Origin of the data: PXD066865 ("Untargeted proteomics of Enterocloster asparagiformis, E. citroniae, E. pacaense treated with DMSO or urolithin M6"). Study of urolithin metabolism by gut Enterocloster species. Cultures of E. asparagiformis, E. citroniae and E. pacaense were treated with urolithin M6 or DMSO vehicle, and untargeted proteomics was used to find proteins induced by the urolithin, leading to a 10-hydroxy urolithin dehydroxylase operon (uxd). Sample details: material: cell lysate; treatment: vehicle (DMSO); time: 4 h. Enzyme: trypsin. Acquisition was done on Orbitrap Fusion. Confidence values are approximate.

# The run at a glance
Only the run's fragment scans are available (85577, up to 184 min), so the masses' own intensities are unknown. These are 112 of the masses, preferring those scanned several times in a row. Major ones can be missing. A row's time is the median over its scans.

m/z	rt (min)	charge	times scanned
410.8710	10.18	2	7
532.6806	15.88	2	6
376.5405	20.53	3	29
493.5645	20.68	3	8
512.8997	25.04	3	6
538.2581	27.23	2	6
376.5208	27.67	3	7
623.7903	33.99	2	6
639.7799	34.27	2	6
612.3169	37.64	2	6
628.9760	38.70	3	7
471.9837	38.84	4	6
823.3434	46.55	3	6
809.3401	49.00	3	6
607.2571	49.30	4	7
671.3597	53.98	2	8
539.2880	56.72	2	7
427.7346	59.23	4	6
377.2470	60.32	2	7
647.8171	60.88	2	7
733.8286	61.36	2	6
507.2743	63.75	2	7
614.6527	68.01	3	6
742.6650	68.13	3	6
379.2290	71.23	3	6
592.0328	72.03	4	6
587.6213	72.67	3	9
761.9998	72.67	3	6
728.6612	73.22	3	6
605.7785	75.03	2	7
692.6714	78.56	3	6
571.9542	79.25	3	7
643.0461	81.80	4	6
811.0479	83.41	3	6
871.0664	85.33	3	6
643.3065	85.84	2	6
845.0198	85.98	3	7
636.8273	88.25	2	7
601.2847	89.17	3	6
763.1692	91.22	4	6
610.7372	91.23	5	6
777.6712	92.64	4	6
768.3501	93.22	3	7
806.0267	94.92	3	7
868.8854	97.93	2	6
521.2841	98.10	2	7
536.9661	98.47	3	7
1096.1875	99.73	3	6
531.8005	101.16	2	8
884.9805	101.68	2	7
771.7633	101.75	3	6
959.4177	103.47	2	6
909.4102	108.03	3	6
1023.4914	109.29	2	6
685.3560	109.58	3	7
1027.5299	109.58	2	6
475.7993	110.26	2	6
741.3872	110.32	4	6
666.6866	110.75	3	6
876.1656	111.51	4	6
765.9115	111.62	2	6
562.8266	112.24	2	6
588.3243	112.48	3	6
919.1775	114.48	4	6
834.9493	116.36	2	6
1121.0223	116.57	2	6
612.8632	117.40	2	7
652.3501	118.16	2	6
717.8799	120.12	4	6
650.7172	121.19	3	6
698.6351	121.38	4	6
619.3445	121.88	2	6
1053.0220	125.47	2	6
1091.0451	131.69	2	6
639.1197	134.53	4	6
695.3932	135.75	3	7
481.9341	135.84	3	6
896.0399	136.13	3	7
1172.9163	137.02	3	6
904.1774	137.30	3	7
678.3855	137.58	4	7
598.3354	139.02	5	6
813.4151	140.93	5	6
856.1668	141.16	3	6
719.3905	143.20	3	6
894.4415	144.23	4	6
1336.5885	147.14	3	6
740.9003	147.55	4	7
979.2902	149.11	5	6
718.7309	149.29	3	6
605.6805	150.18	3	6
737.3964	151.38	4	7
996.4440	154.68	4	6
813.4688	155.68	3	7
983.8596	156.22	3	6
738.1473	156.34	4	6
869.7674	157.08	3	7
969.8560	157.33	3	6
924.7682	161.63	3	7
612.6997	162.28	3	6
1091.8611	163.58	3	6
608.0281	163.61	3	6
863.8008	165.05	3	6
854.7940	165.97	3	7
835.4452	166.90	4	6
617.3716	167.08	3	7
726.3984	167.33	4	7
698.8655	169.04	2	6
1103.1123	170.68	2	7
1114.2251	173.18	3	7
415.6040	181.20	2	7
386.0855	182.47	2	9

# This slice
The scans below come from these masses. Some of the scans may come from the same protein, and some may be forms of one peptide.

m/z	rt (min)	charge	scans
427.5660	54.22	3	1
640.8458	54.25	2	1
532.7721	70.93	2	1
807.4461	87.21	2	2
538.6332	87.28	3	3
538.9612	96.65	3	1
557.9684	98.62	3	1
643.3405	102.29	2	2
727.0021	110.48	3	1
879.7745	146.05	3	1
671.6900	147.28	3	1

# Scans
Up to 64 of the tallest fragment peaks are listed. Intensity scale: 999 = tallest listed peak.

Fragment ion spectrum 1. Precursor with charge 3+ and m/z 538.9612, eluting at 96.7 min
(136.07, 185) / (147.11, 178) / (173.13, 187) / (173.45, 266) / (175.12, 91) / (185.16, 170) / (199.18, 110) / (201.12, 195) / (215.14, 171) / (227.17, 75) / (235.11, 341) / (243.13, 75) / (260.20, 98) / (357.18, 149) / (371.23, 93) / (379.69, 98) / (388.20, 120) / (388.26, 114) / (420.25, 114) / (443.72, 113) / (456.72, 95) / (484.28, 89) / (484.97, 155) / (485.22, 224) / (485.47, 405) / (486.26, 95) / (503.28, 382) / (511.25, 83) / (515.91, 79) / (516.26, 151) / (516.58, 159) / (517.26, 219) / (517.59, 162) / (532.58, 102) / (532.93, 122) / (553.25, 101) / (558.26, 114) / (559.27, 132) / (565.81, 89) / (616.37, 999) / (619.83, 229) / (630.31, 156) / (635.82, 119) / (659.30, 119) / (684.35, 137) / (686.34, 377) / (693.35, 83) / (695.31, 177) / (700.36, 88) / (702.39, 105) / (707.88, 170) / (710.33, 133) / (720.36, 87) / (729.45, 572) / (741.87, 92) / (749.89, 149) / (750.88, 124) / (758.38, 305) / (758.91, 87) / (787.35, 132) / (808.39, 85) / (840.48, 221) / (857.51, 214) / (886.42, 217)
Match: VTKDN[Deamidated]AQQILDQLK (prob. 98%)
Protein: D-galactose/methyl-galactoside binding periplasmic protein MglB (ABID13_000051, A0A3E2VFC3, Enterocloster citroniae)
Peak assignments:
  147.11 y1
  173.13 a2
  199.18 IL-CO internal
  201.12 b2
  227.17 IL internal
  260.20 y2
  357.18 LDQ internal
  371.23 y3-NH3
  379.69 b7++
  388.26 y3
  420.25 y7-H2O++
  443.72 b8++
  484.28 y8-H2O++
  486.26 y4-NH3
  503.28 y4
  559.27 b5
  616.37 y5
  630.31 b6
  707.88 y12++
  729.45 y6
  749.89 y13-NH3++
  840.48 y7-NH3
  857.51 y7
  886.42 b8

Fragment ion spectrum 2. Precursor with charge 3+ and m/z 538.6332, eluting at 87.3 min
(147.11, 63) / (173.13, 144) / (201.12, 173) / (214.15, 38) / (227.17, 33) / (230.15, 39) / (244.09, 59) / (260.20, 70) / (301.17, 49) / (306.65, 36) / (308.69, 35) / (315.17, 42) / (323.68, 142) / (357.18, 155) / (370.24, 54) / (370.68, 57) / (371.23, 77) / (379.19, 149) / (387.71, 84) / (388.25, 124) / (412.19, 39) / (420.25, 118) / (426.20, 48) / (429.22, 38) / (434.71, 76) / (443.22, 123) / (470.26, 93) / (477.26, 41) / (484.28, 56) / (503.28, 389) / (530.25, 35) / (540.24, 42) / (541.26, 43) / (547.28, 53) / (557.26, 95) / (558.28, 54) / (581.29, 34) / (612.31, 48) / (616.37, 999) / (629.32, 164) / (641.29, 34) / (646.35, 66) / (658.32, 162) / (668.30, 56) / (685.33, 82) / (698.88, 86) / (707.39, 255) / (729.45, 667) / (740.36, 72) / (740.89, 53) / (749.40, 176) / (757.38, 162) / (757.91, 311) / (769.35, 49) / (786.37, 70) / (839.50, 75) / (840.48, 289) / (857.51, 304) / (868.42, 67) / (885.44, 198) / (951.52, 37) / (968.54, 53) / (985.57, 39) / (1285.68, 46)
Compared with scan 1, the neutral mass is about 0.98 Da lighter. Shared peaks include that scan's b2, y1, y2, y3, y4, y5, y6 and y7. Shifted by that mass, divided by the ion's charge: that scan's b5 to 558.28, b6 to 629.32, b7++ to 379.19, b8 to 885.44, b8++ to 443.22.
Match: VTKDNAQQILDQLK (prob. 99%)
Protein: D-galactose/methyl-galactoside binding periplasmic protein MglB (ABID13_000051, A0A3E2VFC3, Enterocloster citroniae)
Peak assignments:
  147.11 y1
  173.13 a2
  201.12 b2
  227.17 IL internal
  230.15 TK internal
  244.09 DQ internal
  260.20 y2
  306.65 b6-NH3++
  308.69 y5++
  315.17 b6++
  357.18 LDQ internal
  370.24 y3-H2O
  370.68 b7-NH3++
  371.23 y3-NH3
  379.19 b7++
  388.25 y3
  420.25 y7-H2O++
  434.71 b8-NH3++
  443.22 b8++
  470.26 QILD internal
  484.28 y8-H2O++
  503.28 y4
  541.26 b5-NH3
  558.28 b5
  616.37 y5
  629.32 b6
  698.88 y12-NH3++
  707.39 y12++
  729.45 y6
  740.36 b7-NH3
  749.40 y13-NH3++
  757.38 b7
  757.91 y13++
  839.50 y7-H2O
  840.48 y7-NH3
  857.51 y7
  868.42 b8-NH3
  885.44 b8
  968.54 y8-NH3
  985.57 y8
  1285.68 y11

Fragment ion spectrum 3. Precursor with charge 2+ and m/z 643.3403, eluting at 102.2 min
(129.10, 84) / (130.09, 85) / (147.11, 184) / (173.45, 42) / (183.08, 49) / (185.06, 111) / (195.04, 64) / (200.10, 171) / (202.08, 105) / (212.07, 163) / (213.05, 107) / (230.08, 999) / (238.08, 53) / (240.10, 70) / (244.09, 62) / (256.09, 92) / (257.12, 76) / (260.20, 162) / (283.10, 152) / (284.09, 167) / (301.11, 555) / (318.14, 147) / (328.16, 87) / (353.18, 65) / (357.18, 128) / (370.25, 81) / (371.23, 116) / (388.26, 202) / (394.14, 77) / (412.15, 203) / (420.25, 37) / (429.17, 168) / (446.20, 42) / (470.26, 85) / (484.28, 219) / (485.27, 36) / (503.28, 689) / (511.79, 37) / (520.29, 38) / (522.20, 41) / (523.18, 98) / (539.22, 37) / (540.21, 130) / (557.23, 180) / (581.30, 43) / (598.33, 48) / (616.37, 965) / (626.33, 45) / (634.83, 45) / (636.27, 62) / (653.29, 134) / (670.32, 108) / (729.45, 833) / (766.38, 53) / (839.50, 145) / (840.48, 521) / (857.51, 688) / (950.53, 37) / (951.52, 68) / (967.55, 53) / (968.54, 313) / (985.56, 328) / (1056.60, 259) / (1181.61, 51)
Against scan 2, the neutral mass is about 328.21 Da lighter. Shared peaks include scan 2's y1, y2, y3, y4, y5, y6, y7 and y8. Moved by the same mass: scan 2's b5 to 230.08 (b2 here), b6 to 301.11 (b3 here), b7 to 429.17 (b4 here), b8 to 557.23 (b5 here).
Match: DNAQQILDQLK (prob. 99%)
Protein: D-galactose/methyl-galactoside binding periplasmic protein MglB (ABID13_000051, A0A3E2VFC3, Enterocloster citroniae)
Peak assignments:
  129.10 y1-H2O
  130.09 y1-NH3
  147.11 y1
  200.10 AQ internal
  202.08 a2
  212.07 b2-H2O
  213.05 b2-NH3
  230.08 b2
  244.09 DQ internal
  257.12 QQ internal
  260.20 y2
  283.10 b3-H2O
  284.09 b3-NH3
  301.11 b3
  328.16 AQQ internal
  357.18 LDQ internal
  370.25 y3-H2O
  371.23 y3-NH3
  388.26 y3
  412.15 b4-NH3
  420.25 y7-H2O++
  429.17 b4
  470.26 QILD internal
  484.28 y8-H2O++
  485.27 y4-H2O
  503.28 y4
  520.29 y9-NH3++
  539.22 b5-H2O
  540.21 b5-NH3
  557.23 b5
  616.37 y5
  634.83 precursor-NH3++
  653.29 b6-NH3
  670.32 b6
  729.45 y6
  766.38 b7-NH3
  839.50 y7-H2O
  840.48 y7-NH3
  857.51 y7
  967.55 y8-H2O
  968.54 y8-NH3
  985.56 y8
  1056.60 y9

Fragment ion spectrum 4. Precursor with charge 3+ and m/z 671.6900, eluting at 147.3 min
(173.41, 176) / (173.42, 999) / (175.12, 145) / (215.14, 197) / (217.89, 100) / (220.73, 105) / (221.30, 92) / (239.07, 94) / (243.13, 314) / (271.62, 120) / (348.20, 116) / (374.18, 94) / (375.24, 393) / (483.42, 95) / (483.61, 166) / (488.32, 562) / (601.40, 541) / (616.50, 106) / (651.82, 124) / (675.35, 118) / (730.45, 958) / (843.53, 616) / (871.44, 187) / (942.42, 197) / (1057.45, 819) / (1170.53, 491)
Match: ATDKFYTDDILELLSIR (prob. 99%)
Protein: ATP cone domain protein (CLOSTASPAR_06019, C0D9R9, [Clostridium] asparagiforme)
Peak assignments:
  175.12 y1
  215.14 LE-CO internal
  243.13 LE internal
  375.24 y3
  488.32 y4
  601.40 y5
  730.45 y6
  843.53 y7
  942.42 b8
  1057.45 b9
  1170.53 b10

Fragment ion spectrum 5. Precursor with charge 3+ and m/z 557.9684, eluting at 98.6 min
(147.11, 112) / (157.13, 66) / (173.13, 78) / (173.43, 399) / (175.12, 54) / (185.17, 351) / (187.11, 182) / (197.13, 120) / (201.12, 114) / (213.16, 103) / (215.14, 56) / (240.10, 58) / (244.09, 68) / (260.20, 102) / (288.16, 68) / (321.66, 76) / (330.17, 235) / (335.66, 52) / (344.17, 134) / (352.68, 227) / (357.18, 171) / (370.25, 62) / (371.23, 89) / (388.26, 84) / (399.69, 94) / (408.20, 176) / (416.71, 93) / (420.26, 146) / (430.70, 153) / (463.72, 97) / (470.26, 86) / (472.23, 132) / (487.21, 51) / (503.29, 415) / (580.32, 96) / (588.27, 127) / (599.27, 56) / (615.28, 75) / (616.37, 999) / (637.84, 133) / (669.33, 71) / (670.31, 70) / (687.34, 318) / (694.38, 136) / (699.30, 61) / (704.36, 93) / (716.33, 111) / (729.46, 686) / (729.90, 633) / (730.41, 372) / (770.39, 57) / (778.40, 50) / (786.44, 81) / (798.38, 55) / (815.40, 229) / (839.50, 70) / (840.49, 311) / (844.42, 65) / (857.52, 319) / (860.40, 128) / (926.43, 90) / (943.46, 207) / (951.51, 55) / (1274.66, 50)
Compared with scan 2, this peptide measures about 58.01 Da heavier. The peaks in common include scan 2's b2, y1, y2, y3, y4, y5, y6 and y7. Moved by the same mass, divided by the ion's charge: scan 2's b6 to 687.34, b6++ to 344.17, b7 to 815.40, b7++ to 408.20, b8 to 943.46.
Match: VTK[Carboxymethyl]DNAQQILDQLK (prob. 70%)
Protein: D-galactose/methyl-galactoside binding periplasmic protein MglB (ABID13_000051, A0A3E2VFC3, Enterocloster citroniae), if the peptide is right
Peak assignments:
  147.11 y1
  173.13 a2
  201.12 b2
  244.09 DQ internal
  260.20 y2
  288.16 TK[Carboxymethyl] internal
  335.66 b6-NH3++
  344.17 b6++
  357.18 LDQ internal
  370.25 y3-H2O
  371.23 y3-NH3
  388.26 y3
  399.69 b7-NH3++
  408.20 b7++
  420.26 y7-H2O++
  463.72 b8-NH3++
  470.26 QILD internal
  472.23 b8++
  503.29 y4
  599.27 b5-NH3
  616.37 y5
  669.33 b6-H2O
  670.31 b6-NH3
  687.34 b6
  729.46 y6
  778.40 y13-NH3++
  798.38 b7-NH3
  815.40 b7
  839.50 y7-H2O
  840.49 y7-NH3
  857.52 y7
  926.43 b8-NH3
  943.46 b8

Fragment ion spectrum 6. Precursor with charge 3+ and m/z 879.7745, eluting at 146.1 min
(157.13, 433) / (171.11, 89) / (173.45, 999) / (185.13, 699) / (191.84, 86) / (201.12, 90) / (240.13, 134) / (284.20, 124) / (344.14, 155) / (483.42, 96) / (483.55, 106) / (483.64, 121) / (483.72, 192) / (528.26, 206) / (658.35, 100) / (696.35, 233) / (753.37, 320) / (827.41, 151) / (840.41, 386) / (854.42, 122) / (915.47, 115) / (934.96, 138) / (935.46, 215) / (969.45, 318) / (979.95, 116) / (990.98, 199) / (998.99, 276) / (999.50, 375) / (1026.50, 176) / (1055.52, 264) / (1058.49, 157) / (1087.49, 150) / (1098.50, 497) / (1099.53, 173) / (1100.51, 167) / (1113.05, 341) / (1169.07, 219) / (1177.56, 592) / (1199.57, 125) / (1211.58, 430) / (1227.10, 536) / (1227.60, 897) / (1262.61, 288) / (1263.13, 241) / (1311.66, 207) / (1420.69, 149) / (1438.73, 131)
Match: IAVEDIQDSVEKVLEESGYTDVAK (prob. 99%)
Protein: ATP cone domain protein (CLOSTASPAR_06019, C0D9R9, [Clostridium] asparagiforme)
Peak assignments:
  157.13 a2
  171.11 AV internal
  185.13 b2
  201.12 y2-NH3
  284.20 b3
  344.14 VED internal
  528.26 b5
  696.35 y6
  753.37 y7
  840.41 y8
  934.96 y17++
  935.46 y17++ isotope
  969.45 y9
  998.99 y18++
  1055.52 y19++
  1098.50 y10
  1113.05 y20++
  1177.56 y21++
  1199.57 b11
  1211.58 y11
  1227.10 y22++
  1227.60 y22++ isotope
  1262.61 y23++
  1438.73 y13

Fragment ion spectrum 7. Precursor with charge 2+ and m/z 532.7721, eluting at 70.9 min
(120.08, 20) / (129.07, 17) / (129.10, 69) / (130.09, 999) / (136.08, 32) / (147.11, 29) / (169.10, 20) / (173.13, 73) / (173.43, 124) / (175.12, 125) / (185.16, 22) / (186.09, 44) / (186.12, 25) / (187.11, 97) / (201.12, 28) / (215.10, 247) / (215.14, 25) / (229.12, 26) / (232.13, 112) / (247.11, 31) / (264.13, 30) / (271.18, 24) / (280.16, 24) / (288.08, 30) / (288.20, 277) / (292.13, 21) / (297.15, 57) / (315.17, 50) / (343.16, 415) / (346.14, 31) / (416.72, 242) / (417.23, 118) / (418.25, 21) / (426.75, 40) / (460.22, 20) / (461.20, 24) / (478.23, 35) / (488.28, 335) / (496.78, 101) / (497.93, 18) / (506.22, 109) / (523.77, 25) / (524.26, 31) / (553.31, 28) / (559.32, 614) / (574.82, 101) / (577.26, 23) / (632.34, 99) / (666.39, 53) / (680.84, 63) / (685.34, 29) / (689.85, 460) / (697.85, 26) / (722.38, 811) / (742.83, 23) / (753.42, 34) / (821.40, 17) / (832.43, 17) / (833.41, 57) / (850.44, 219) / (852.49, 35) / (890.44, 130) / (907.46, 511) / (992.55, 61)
Match: AAEAYAEALR (prob. 25%)
Peak assignments:
  136.08 imm. Y
  175.12 y1
  271.18 y2-NH3
  280.16 y5++
  288.20 y2
  315.17 a4
  343.16 b4
  478.23 a5
  488.28 y4
  506.22 b5
  523.77 precursor-H2O++
  524.26 precursor-NH3++
  559.32 y5
  577.26 b6
  722.38 y6

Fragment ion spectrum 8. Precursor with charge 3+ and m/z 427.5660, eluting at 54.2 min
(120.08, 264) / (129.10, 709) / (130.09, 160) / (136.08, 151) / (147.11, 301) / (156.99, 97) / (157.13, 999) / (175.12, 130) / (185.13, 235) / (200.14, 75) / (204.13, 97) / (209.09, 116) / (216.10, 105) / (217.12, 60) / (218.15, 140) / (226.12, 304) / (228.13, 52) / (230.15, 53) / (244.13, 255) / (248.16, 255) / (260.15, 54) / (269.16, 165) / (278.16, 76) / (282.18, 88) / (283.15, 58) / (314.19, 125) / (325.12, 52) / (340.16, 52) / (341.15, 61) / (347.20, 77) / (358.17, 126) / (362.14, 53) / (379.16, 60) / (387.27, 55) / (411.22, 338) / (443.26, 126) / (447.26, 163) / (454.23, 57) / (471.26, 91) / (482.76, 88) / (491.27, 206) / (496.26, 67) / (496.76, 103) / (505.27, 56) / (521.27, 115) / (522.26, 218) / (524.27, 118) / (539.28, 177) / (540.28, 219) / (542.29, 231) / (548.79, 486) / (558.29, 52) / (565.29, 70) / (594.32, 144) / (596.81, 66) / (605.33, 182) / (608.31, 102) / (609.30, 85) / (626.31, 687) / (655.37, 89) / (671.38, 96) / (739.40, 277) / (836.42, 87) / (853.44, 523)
Match: ALDKNISQYTK (prob. 99%)
Protein: ABC transporter, solute-binding protein (CLOSTASPAR_00957, C0CVF4, [Clostridium] asparagiforme)
Peak assignments:
  129.10 y1-H2O
  130.09 y1-NH3
  136.08 imm. Y
  147.11 y1
  157.13 a2
  185.13 b2
  200.14 NI-CO internal
  216.10 SQ internal
  228.13 NI internal
  230.15 y2-H2O
  244.13 DK internal
  248.16 y2
  358.17 DKN internal
  379.16 SQY internal
  411.22 y3
  443.26 KNIS internal
  471.26 LDKN internal
  482.76 y8-NH3++
  491.27 y8++
  521.27 y4-H2O
  522.26 y4-NH3
  539.28 y4
  540.28 y9-NH3++
  542.29 b5
  548.79 y9++
  596.81 y10-NH3++
  605.33 y10++
  608.31 y5-H2O
  626.31 y5
  655.37 b6
  739.40 y6
  836.42 y7-NH3
  853.44 y7

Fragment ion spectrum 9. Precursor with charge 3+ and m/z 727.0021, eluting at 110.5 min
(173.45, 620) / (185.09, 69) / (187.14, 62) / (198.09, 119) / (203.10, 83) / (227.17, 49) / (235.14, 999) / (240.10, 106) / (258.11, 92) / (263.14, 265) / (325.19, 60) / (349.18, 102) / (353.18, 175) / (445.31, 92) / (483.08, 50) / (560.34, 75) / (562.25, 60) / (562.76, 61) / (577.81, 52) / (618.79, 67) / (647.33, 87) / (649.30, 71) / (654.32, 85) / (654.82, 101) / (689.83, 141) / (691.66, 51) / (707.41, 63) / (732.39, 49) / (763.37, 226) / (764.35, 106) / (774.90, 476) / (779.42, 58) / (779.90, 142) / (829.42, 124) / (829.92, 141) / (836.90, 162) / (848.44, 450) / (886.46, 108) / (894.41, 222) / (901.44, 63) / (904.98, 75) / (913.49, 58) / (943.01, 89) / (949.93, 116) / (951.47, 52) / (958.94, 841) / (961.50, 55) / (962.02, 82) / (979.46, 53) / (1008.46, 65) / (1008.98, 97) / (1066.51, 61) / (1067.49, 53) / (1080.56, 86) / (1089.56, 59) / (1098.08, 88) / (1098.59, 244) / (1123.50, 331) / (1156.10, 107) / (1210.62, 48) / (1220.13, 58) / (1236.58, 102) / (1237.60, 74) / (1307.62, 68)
Match: YVEDFFAALGSSKDNADSSR (prob. 99%)
Protein: ABC transporter, solute-binding protein (CLOSTASPAR_00957, C0CVF4, [Clostridium] asparagiforme)
Peak assignments:
  235.14 a2
  263.14 b2
  349.18 y3
  562.25 y11++
  562.76 y11++ isotope
  618.79 y12++
  649.30 y6
  654.32 y13++
  654.82 y13++ isotope
  689.83 y14++
  763.37 y15++
  836.90 y16++
  894.41 y17++
  949.93 y18-H2O++
  958.94 y18++
  979.46 y9
  1123.50 y11
  1236.58 y12
  1307.62 y13

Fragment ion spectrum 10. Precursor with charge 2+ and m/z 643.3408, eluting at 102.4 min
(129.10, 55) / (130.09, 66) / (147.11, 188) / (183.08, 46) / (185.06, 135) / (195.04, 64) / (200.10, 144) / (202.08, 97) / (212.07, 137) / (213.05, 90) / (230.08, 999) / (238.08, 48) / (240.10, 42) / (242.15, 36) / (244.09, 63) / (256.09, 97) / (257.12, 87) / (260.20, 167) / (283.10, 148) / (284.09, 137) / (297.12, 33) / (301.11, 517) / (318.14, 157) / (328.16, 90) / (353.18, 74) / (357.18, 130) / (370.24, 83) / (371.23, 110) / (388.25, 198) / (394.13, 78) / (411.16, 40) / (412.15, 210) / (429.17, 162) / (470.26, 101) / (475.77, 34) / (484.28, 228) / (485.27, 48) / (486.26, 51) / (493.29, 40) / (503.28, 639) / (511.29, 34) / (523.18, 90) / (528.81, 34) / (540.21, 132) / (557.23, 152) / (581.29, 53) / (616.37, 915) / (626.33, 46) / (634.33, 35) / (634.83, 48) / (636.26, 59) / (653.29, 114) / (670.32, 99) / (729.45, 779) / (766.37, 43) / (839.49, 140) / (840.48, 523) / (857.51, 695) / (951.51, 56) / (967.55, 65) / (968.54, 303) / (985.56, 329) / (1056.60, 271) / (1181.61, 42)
The same precursor as scan 3 and at about the same time. The peaks in common include scan 3's y2, y3, y4, y5, y6, y7, y8 and y9.
Match: DNAQQILDQLK (prob. 99%)
Protein: D-galactose/methyl-galactoside binding periplasmic protein MglB (ABID13_000051, A0A3E2VFC3, Enterocloster citroniae)
Peak assignments:
  129.10 y1-H2O
  130.09 y1-NH3
  147.11 y1
  200.10 AQ internal
  202.08 a2
  212.07 b2-H2O
  213.05 b2-NH3
  230.08 b2
  242.15 QI internal
  244.09 DQ internal
  257.12 QQ internal
  260.20 y2
  283.10 b3-H2O
  284.09 b3-NH3
  301.11 b3
  328.16 AQQ internal
  357.18 LDQ internal
  370.24 y3-H2O
  371.23 y3-NH3
  388.25 y3
  411.16 b4-H2O
  412.15 b4-NH3
  429.17 b4
  470.26 QILD internal
  484.28 y8-H2O++
  485.27 y4-H2O
  486.26 y4-NH3
  493.29 y8++
  503.28 y4
  528.81 y9++
  540.21 b5-NH3
  557.23 b5
  616.37 y5
  634.83 precursor-NH3++
  653.29 b6-NH3
  670.32 b6
  729.45 y6
  766.37 b7-NH3
  839.49 y7-H2O
  840.48 y7-NH3
  857.51 y7
  967.55 y8-H2O
  968.54 y8-NH3
  985.56 y8
  1056.60 y9

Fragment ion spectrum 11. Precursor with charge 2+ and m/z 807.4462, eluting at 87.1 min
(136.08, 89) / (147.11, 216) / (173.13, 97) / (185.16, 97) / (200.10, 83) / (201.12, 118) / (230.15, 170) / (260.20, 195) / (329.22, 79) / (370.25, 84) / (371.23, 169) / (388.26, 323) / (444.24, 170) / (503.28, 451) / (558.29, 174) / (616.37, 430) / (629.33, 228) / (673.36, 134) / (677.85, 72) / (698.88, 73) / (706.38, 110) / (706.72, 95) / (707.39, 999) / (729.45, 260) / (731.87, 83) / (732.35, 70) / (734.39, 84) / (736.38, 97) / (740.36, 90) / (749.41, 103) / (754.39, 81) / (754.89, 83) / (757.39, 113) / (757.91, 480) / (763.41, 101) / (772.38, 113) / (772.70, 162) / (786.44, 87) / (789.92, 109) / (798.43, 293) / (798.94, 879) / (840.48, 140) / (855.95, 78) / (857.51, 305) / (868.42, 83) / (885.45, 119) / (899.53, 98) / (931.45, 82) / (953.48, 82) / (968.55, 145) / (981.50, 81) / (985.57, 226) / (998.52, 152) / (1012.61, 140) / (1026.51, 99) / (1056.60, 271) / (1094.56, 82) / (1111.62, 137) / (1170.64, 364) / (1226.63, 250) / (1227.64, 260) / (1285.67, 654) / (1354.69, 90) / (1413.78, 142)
The same neutral mass as scan 2, in a different charge state and at about the same time. Recurring here: that scan's y4, y5, y6, y7, y8, y11, y12++ and y13++.
Match: VTKDNAQQILDQLK (prob. 99%)
Protein: D-galactose/methyl-galactoside binding periplasmic protein MglB (ABID13_000051, A0A3E2VFC3, Enterocloster citroniae)
Peak assignments:
  147.11 y1
  173.13 a2
  200.10 AQ internal
  201.12 b2
  230.15 TK internal
  260.20 y2
  329.22 b3
  370.25 y3-H2O
  371.23 y3-NH3
  388.26 y3
  444.24 b4
  503.28 y4
  558.29 b5
  616.37 y5
  629.33 b6
  677.85 b12++
  698.88 y12-NH3++
  707.39 y12++
  729.45 y6
  734.39 b13++
  740.36 b7-NH3
  749.41 y13-NH3++
  757.39 b7
  757.91 y13++
  798.43 precursor-H2O++
  798.94 precursor-NH3++
  840.48 y7-NH3
  857.51 y7
  868.42 b8-NH3
  885.45 b8
  968.55 y8-NH3
  981.50 b9-NH3
  985.57 y8
  998.52 b9
  1056.60 y9
  1111.62 b10
  1170.64 y10
  1226.63 b11
  1227.64 b11 isotope
  1285.67 y11
  1354.69 b12
  1413.78 y12

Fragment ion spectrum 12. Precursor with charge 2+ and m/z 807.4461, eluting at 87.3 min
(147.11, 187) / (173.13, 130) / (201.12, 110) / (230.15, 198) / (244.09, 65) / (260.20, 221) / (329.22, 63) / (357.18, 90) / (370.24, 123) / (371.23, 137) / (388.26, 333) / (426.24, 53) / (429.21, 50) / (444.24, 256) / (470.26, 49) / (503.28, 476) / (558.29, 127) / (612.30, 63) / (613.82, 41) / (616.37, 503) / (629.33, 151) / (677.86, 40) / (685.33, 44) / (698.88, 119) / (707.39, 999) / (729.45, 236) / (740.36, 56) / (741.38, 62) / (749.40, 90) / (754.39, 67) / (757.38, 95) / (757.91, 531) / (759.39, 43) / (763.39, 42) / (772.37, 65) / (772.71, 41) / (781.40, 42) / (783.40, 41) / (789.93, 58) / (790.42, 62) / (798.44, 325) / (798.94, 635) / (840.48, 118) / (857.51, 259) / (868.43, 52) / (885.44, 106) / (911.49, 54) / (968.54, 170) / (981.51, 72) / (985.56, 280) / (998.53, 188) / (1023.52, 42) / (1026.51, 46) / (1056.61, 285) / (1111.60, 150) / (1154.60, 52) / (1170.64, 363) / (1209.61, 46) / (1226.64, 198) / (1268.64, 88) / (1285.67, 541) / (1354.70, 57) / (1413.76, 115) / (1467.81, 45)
The same neutral mass as scan 2, at another charge and at about the same time. Shared peaks include scan 2's y4, y5, y6, y7, y8, y11, y12++ and y13++.
Match: VTKDNAQQILDQLK (prob. 99%)
Protein: D-galactose/methyl-galactoside binding periplasmic protein MglB (ABID13_000051, A0A3E2VFC3, Enterocloster citroniae)
Peak assignments:
  147.11 y1
  173.13 a2
  201.12 b2
  230.15 TK internal
  244.09 DQ internal
  260.20 y2
  329.22 b3
  357.18 LDQ internal
  370.24 y3-H2O
  371.23 y3-NH3
  388.26 y3
  426.24 b4-H2O
  429.21 KDNA internal
  444.24 b4
  470.26 QILD internal
  503.28 y4
  558.29 b5
  612.30 b6-NH3
  613.82 b11++
  616.37 y5
  629.33 b6
  677.86 b12++
  698.88 y12-NH3++
  707.39 y12++
  729.45 y6
  740.36 b7-NH3
  749.40 y13-NH3++
  757.38 b7
  757.91 y13++
  798.44 precursor-H2O++
  798.94 precursor-NH3++
  840.48 y7-NH3
  857.51 y7
  885.44 b8
  968.54 y8-NH3
  981.51 b9-NH3
  985.56 y8
  998.53 b9
  1056.61 y9
  1111.60 b10
  1170.64 y10
  1209.61 b11-NH3
  1226.64 b11
  1268.64 y11-NH3
  1285.67 y11
  1354.70 b12
  1413.76 y12

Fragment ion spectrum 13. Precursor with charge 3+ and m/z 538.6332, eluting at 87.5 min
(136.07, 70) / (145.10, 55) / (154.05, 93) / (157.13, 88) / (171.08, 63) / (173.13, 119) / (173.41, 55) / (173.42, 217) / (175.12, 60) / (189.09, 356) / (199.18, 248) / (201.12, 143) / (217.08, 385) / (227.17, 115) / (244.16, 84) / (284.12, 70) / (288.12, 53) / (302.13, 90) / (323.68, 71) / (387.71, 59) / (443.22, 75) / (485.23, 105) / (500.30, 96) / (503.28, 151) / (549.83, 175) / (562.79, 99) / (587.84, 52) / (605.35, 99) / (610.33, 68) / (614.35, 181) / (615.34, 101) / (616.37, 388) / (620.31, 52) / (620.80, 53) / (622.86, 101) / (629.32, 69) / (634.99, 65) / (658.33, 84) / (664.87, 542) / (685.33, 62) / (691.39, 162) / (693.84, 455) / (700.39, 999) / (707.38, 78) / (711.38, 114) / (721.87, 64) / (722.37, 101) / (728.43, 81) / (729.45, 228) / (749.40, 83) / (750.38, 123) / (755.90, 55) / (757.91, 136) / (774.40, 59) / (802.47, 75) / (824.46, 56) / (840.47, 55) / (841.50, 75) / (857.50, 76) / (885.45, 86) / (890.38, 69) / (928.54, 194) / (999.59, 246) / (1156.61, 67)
Same precursor as scan 2 and at about the same time. Recurring here: scan 2's b8, b8++, y4, y5, y6, y7, y12++ and y13++.
Match: VTKDNAQQILDQLK (prob. 99%)
Protein: D-galactose/methyl-galactoside binding periplasmic protein MglB (ABID13_000051, A0A3E2VFC3, Enterocloster citroniae)
Peak assignments:
  173.13 a2
  201.12 b2
  443.22 b8++
  503.28 y4
  616.37 y5
  629.32 b6
  707.38 y12++
  729.45 y6
  749.40 y13-NH3++
  757.91 y13++
  840.47 y7-NH3
  857.50 y7
  885.45 b8

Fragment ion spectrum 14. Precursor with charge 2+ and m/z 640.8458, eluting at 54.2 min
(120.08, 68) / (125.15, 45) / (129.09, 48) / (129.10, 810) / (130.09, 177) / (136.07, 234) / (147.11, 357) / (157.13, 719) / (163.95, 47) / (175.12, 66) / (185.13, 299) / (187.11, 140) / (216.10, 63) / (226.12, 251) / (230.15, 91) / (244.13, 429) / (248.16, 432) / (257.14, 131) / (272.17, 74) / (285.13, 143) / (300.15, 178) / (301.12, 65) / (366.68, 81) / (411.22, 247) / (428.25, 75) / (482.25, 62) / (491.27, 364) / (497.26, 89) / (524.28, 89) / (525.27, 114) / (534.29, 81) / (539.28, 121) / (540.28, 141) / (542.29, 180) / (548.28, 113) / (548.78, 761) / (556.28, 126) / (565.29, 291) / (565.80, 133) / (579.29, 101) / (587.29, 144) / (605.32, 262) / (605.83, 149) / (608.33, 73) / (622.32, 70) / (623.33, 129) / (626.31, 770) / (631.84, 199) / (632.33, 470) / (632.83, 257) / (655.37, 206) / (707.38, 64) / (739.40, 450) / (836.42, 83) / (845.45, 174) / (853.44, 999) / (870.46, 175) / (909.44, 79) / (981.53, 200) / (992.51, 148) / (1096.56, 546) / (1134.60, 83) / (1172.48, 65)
The same neutral mass as scan 8, in a different charge state and at about the same time. The peaks in common include scan 8's y3, y4, y5, y6, y7, y8++, y9++ and y10++.
Match: ALDKNISQYTK (prob. 99%)
Protein: ABC transporter, solute-binding protein (CLOSTASPAR_00957, C0CVF4, [Clostridium] asparagiforme)
Peak assignments:
  129.10 y1-H2O
  130.09 y1-NH3
  136.07 imm. Y
  147.11 y1
  157.13 a2
  185.13 b2
  216.10 SQ internal
  230.15 y2-H2O
  244.13 DK internal
  248.16 y2
  300.15 b3
  411.22 y3
  428.25 b4
  491.27 y8++
  524.28 b5-H2O
  525.27 b5-NH3
  539.28 y4
  540.28 y9-NH3++
  542.29 b5
  548.78 y9++
  605.32 y10++
  626.31 y5
  631.84 precursor-H2O++
  632.33 precursor-NH3++
  655.37 b6
  739.40 y6
  836.42 y7-NH3
  853.44 y7
  870.46 b8
  981.53 y8
  1096.56 y9

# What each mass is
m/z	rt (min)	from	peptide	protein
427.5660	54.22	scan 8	ALDKNISQYTK	ABC transporter, solute-binding protein (C0CVF4)
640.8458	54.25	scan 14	ALDKNISQYTK	ABC transporter, solute-binding protein (C0CVF4)
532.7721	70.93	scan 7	AAEAYAEALR (only a guess)	-
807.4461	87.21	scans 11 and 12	VTKDNAQQILDQLK	D-galactose/methyl-galactoside binding periplasmic protein MglB (A0A3E2VFC3)
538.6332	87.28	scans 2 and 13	VTKDNAQQILDQLK	D-galactose/methyl-galactoside binding periplasmic protein MglB (A0A3E2VFC3)
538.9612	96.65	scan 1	VTKDN[Deamidated]AQQILDQLK	D-galactose/methyl-galactoside binding periplasmic protein MglB (A0A3E2VFC3)
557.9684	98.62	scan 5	VTK[Carboxymethyl]DNAQQILDQLK (uncertain)	D-galactose/methyl-galactoside binding periplasmic protein MglB (A0A3E2VFC3), if the peptide is right
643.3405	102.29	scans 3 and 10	DNAQQILDQLK	D-galactose/methyl-galactoside binding periplasmic protein MglB (A0A3E2VFC3)
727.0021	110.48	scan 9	YVEDFFAALGSSKDNADSSR	ABC transporter, solute-binding protein (C0CVF4)
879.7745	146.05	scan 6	IAVEDIQDSVEKVLEESGYTDVAK	ATP cone domain protein (C0D9R9)
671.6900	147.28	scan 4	ATDKFYTDDILELLSIR	ATP cone domain protein (C0D9R9)

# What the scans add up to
- Scans 1, 2, 3, 10, 11, 12 and 13: 2 peptides of D-galactose/methyl-galactoside binding periplasmic protein MglB (ABID13_000051, A0A3E2VFC3, Enterocloster citroniae). These scans cover residues 362-375 of its 375 residues. Scan 5 may belong here too.
- Scans 4 and 6: 2 peptides of ATP cone domain protein (CLOSTASPAR_06019, C0D9R9, [Clostridium] asparagiforme). These scans cover residues 29-45 and 59-82 of its 256 residues.
- Scans 8, 9 and 14: 2 peptides of ABC transporter, solute-binding protein (CLOSTASPAR_00957, C0CVF4, [Clostridium] asparagiforme). These scans cover residues 243-253 and 377-396 of its 400 residues.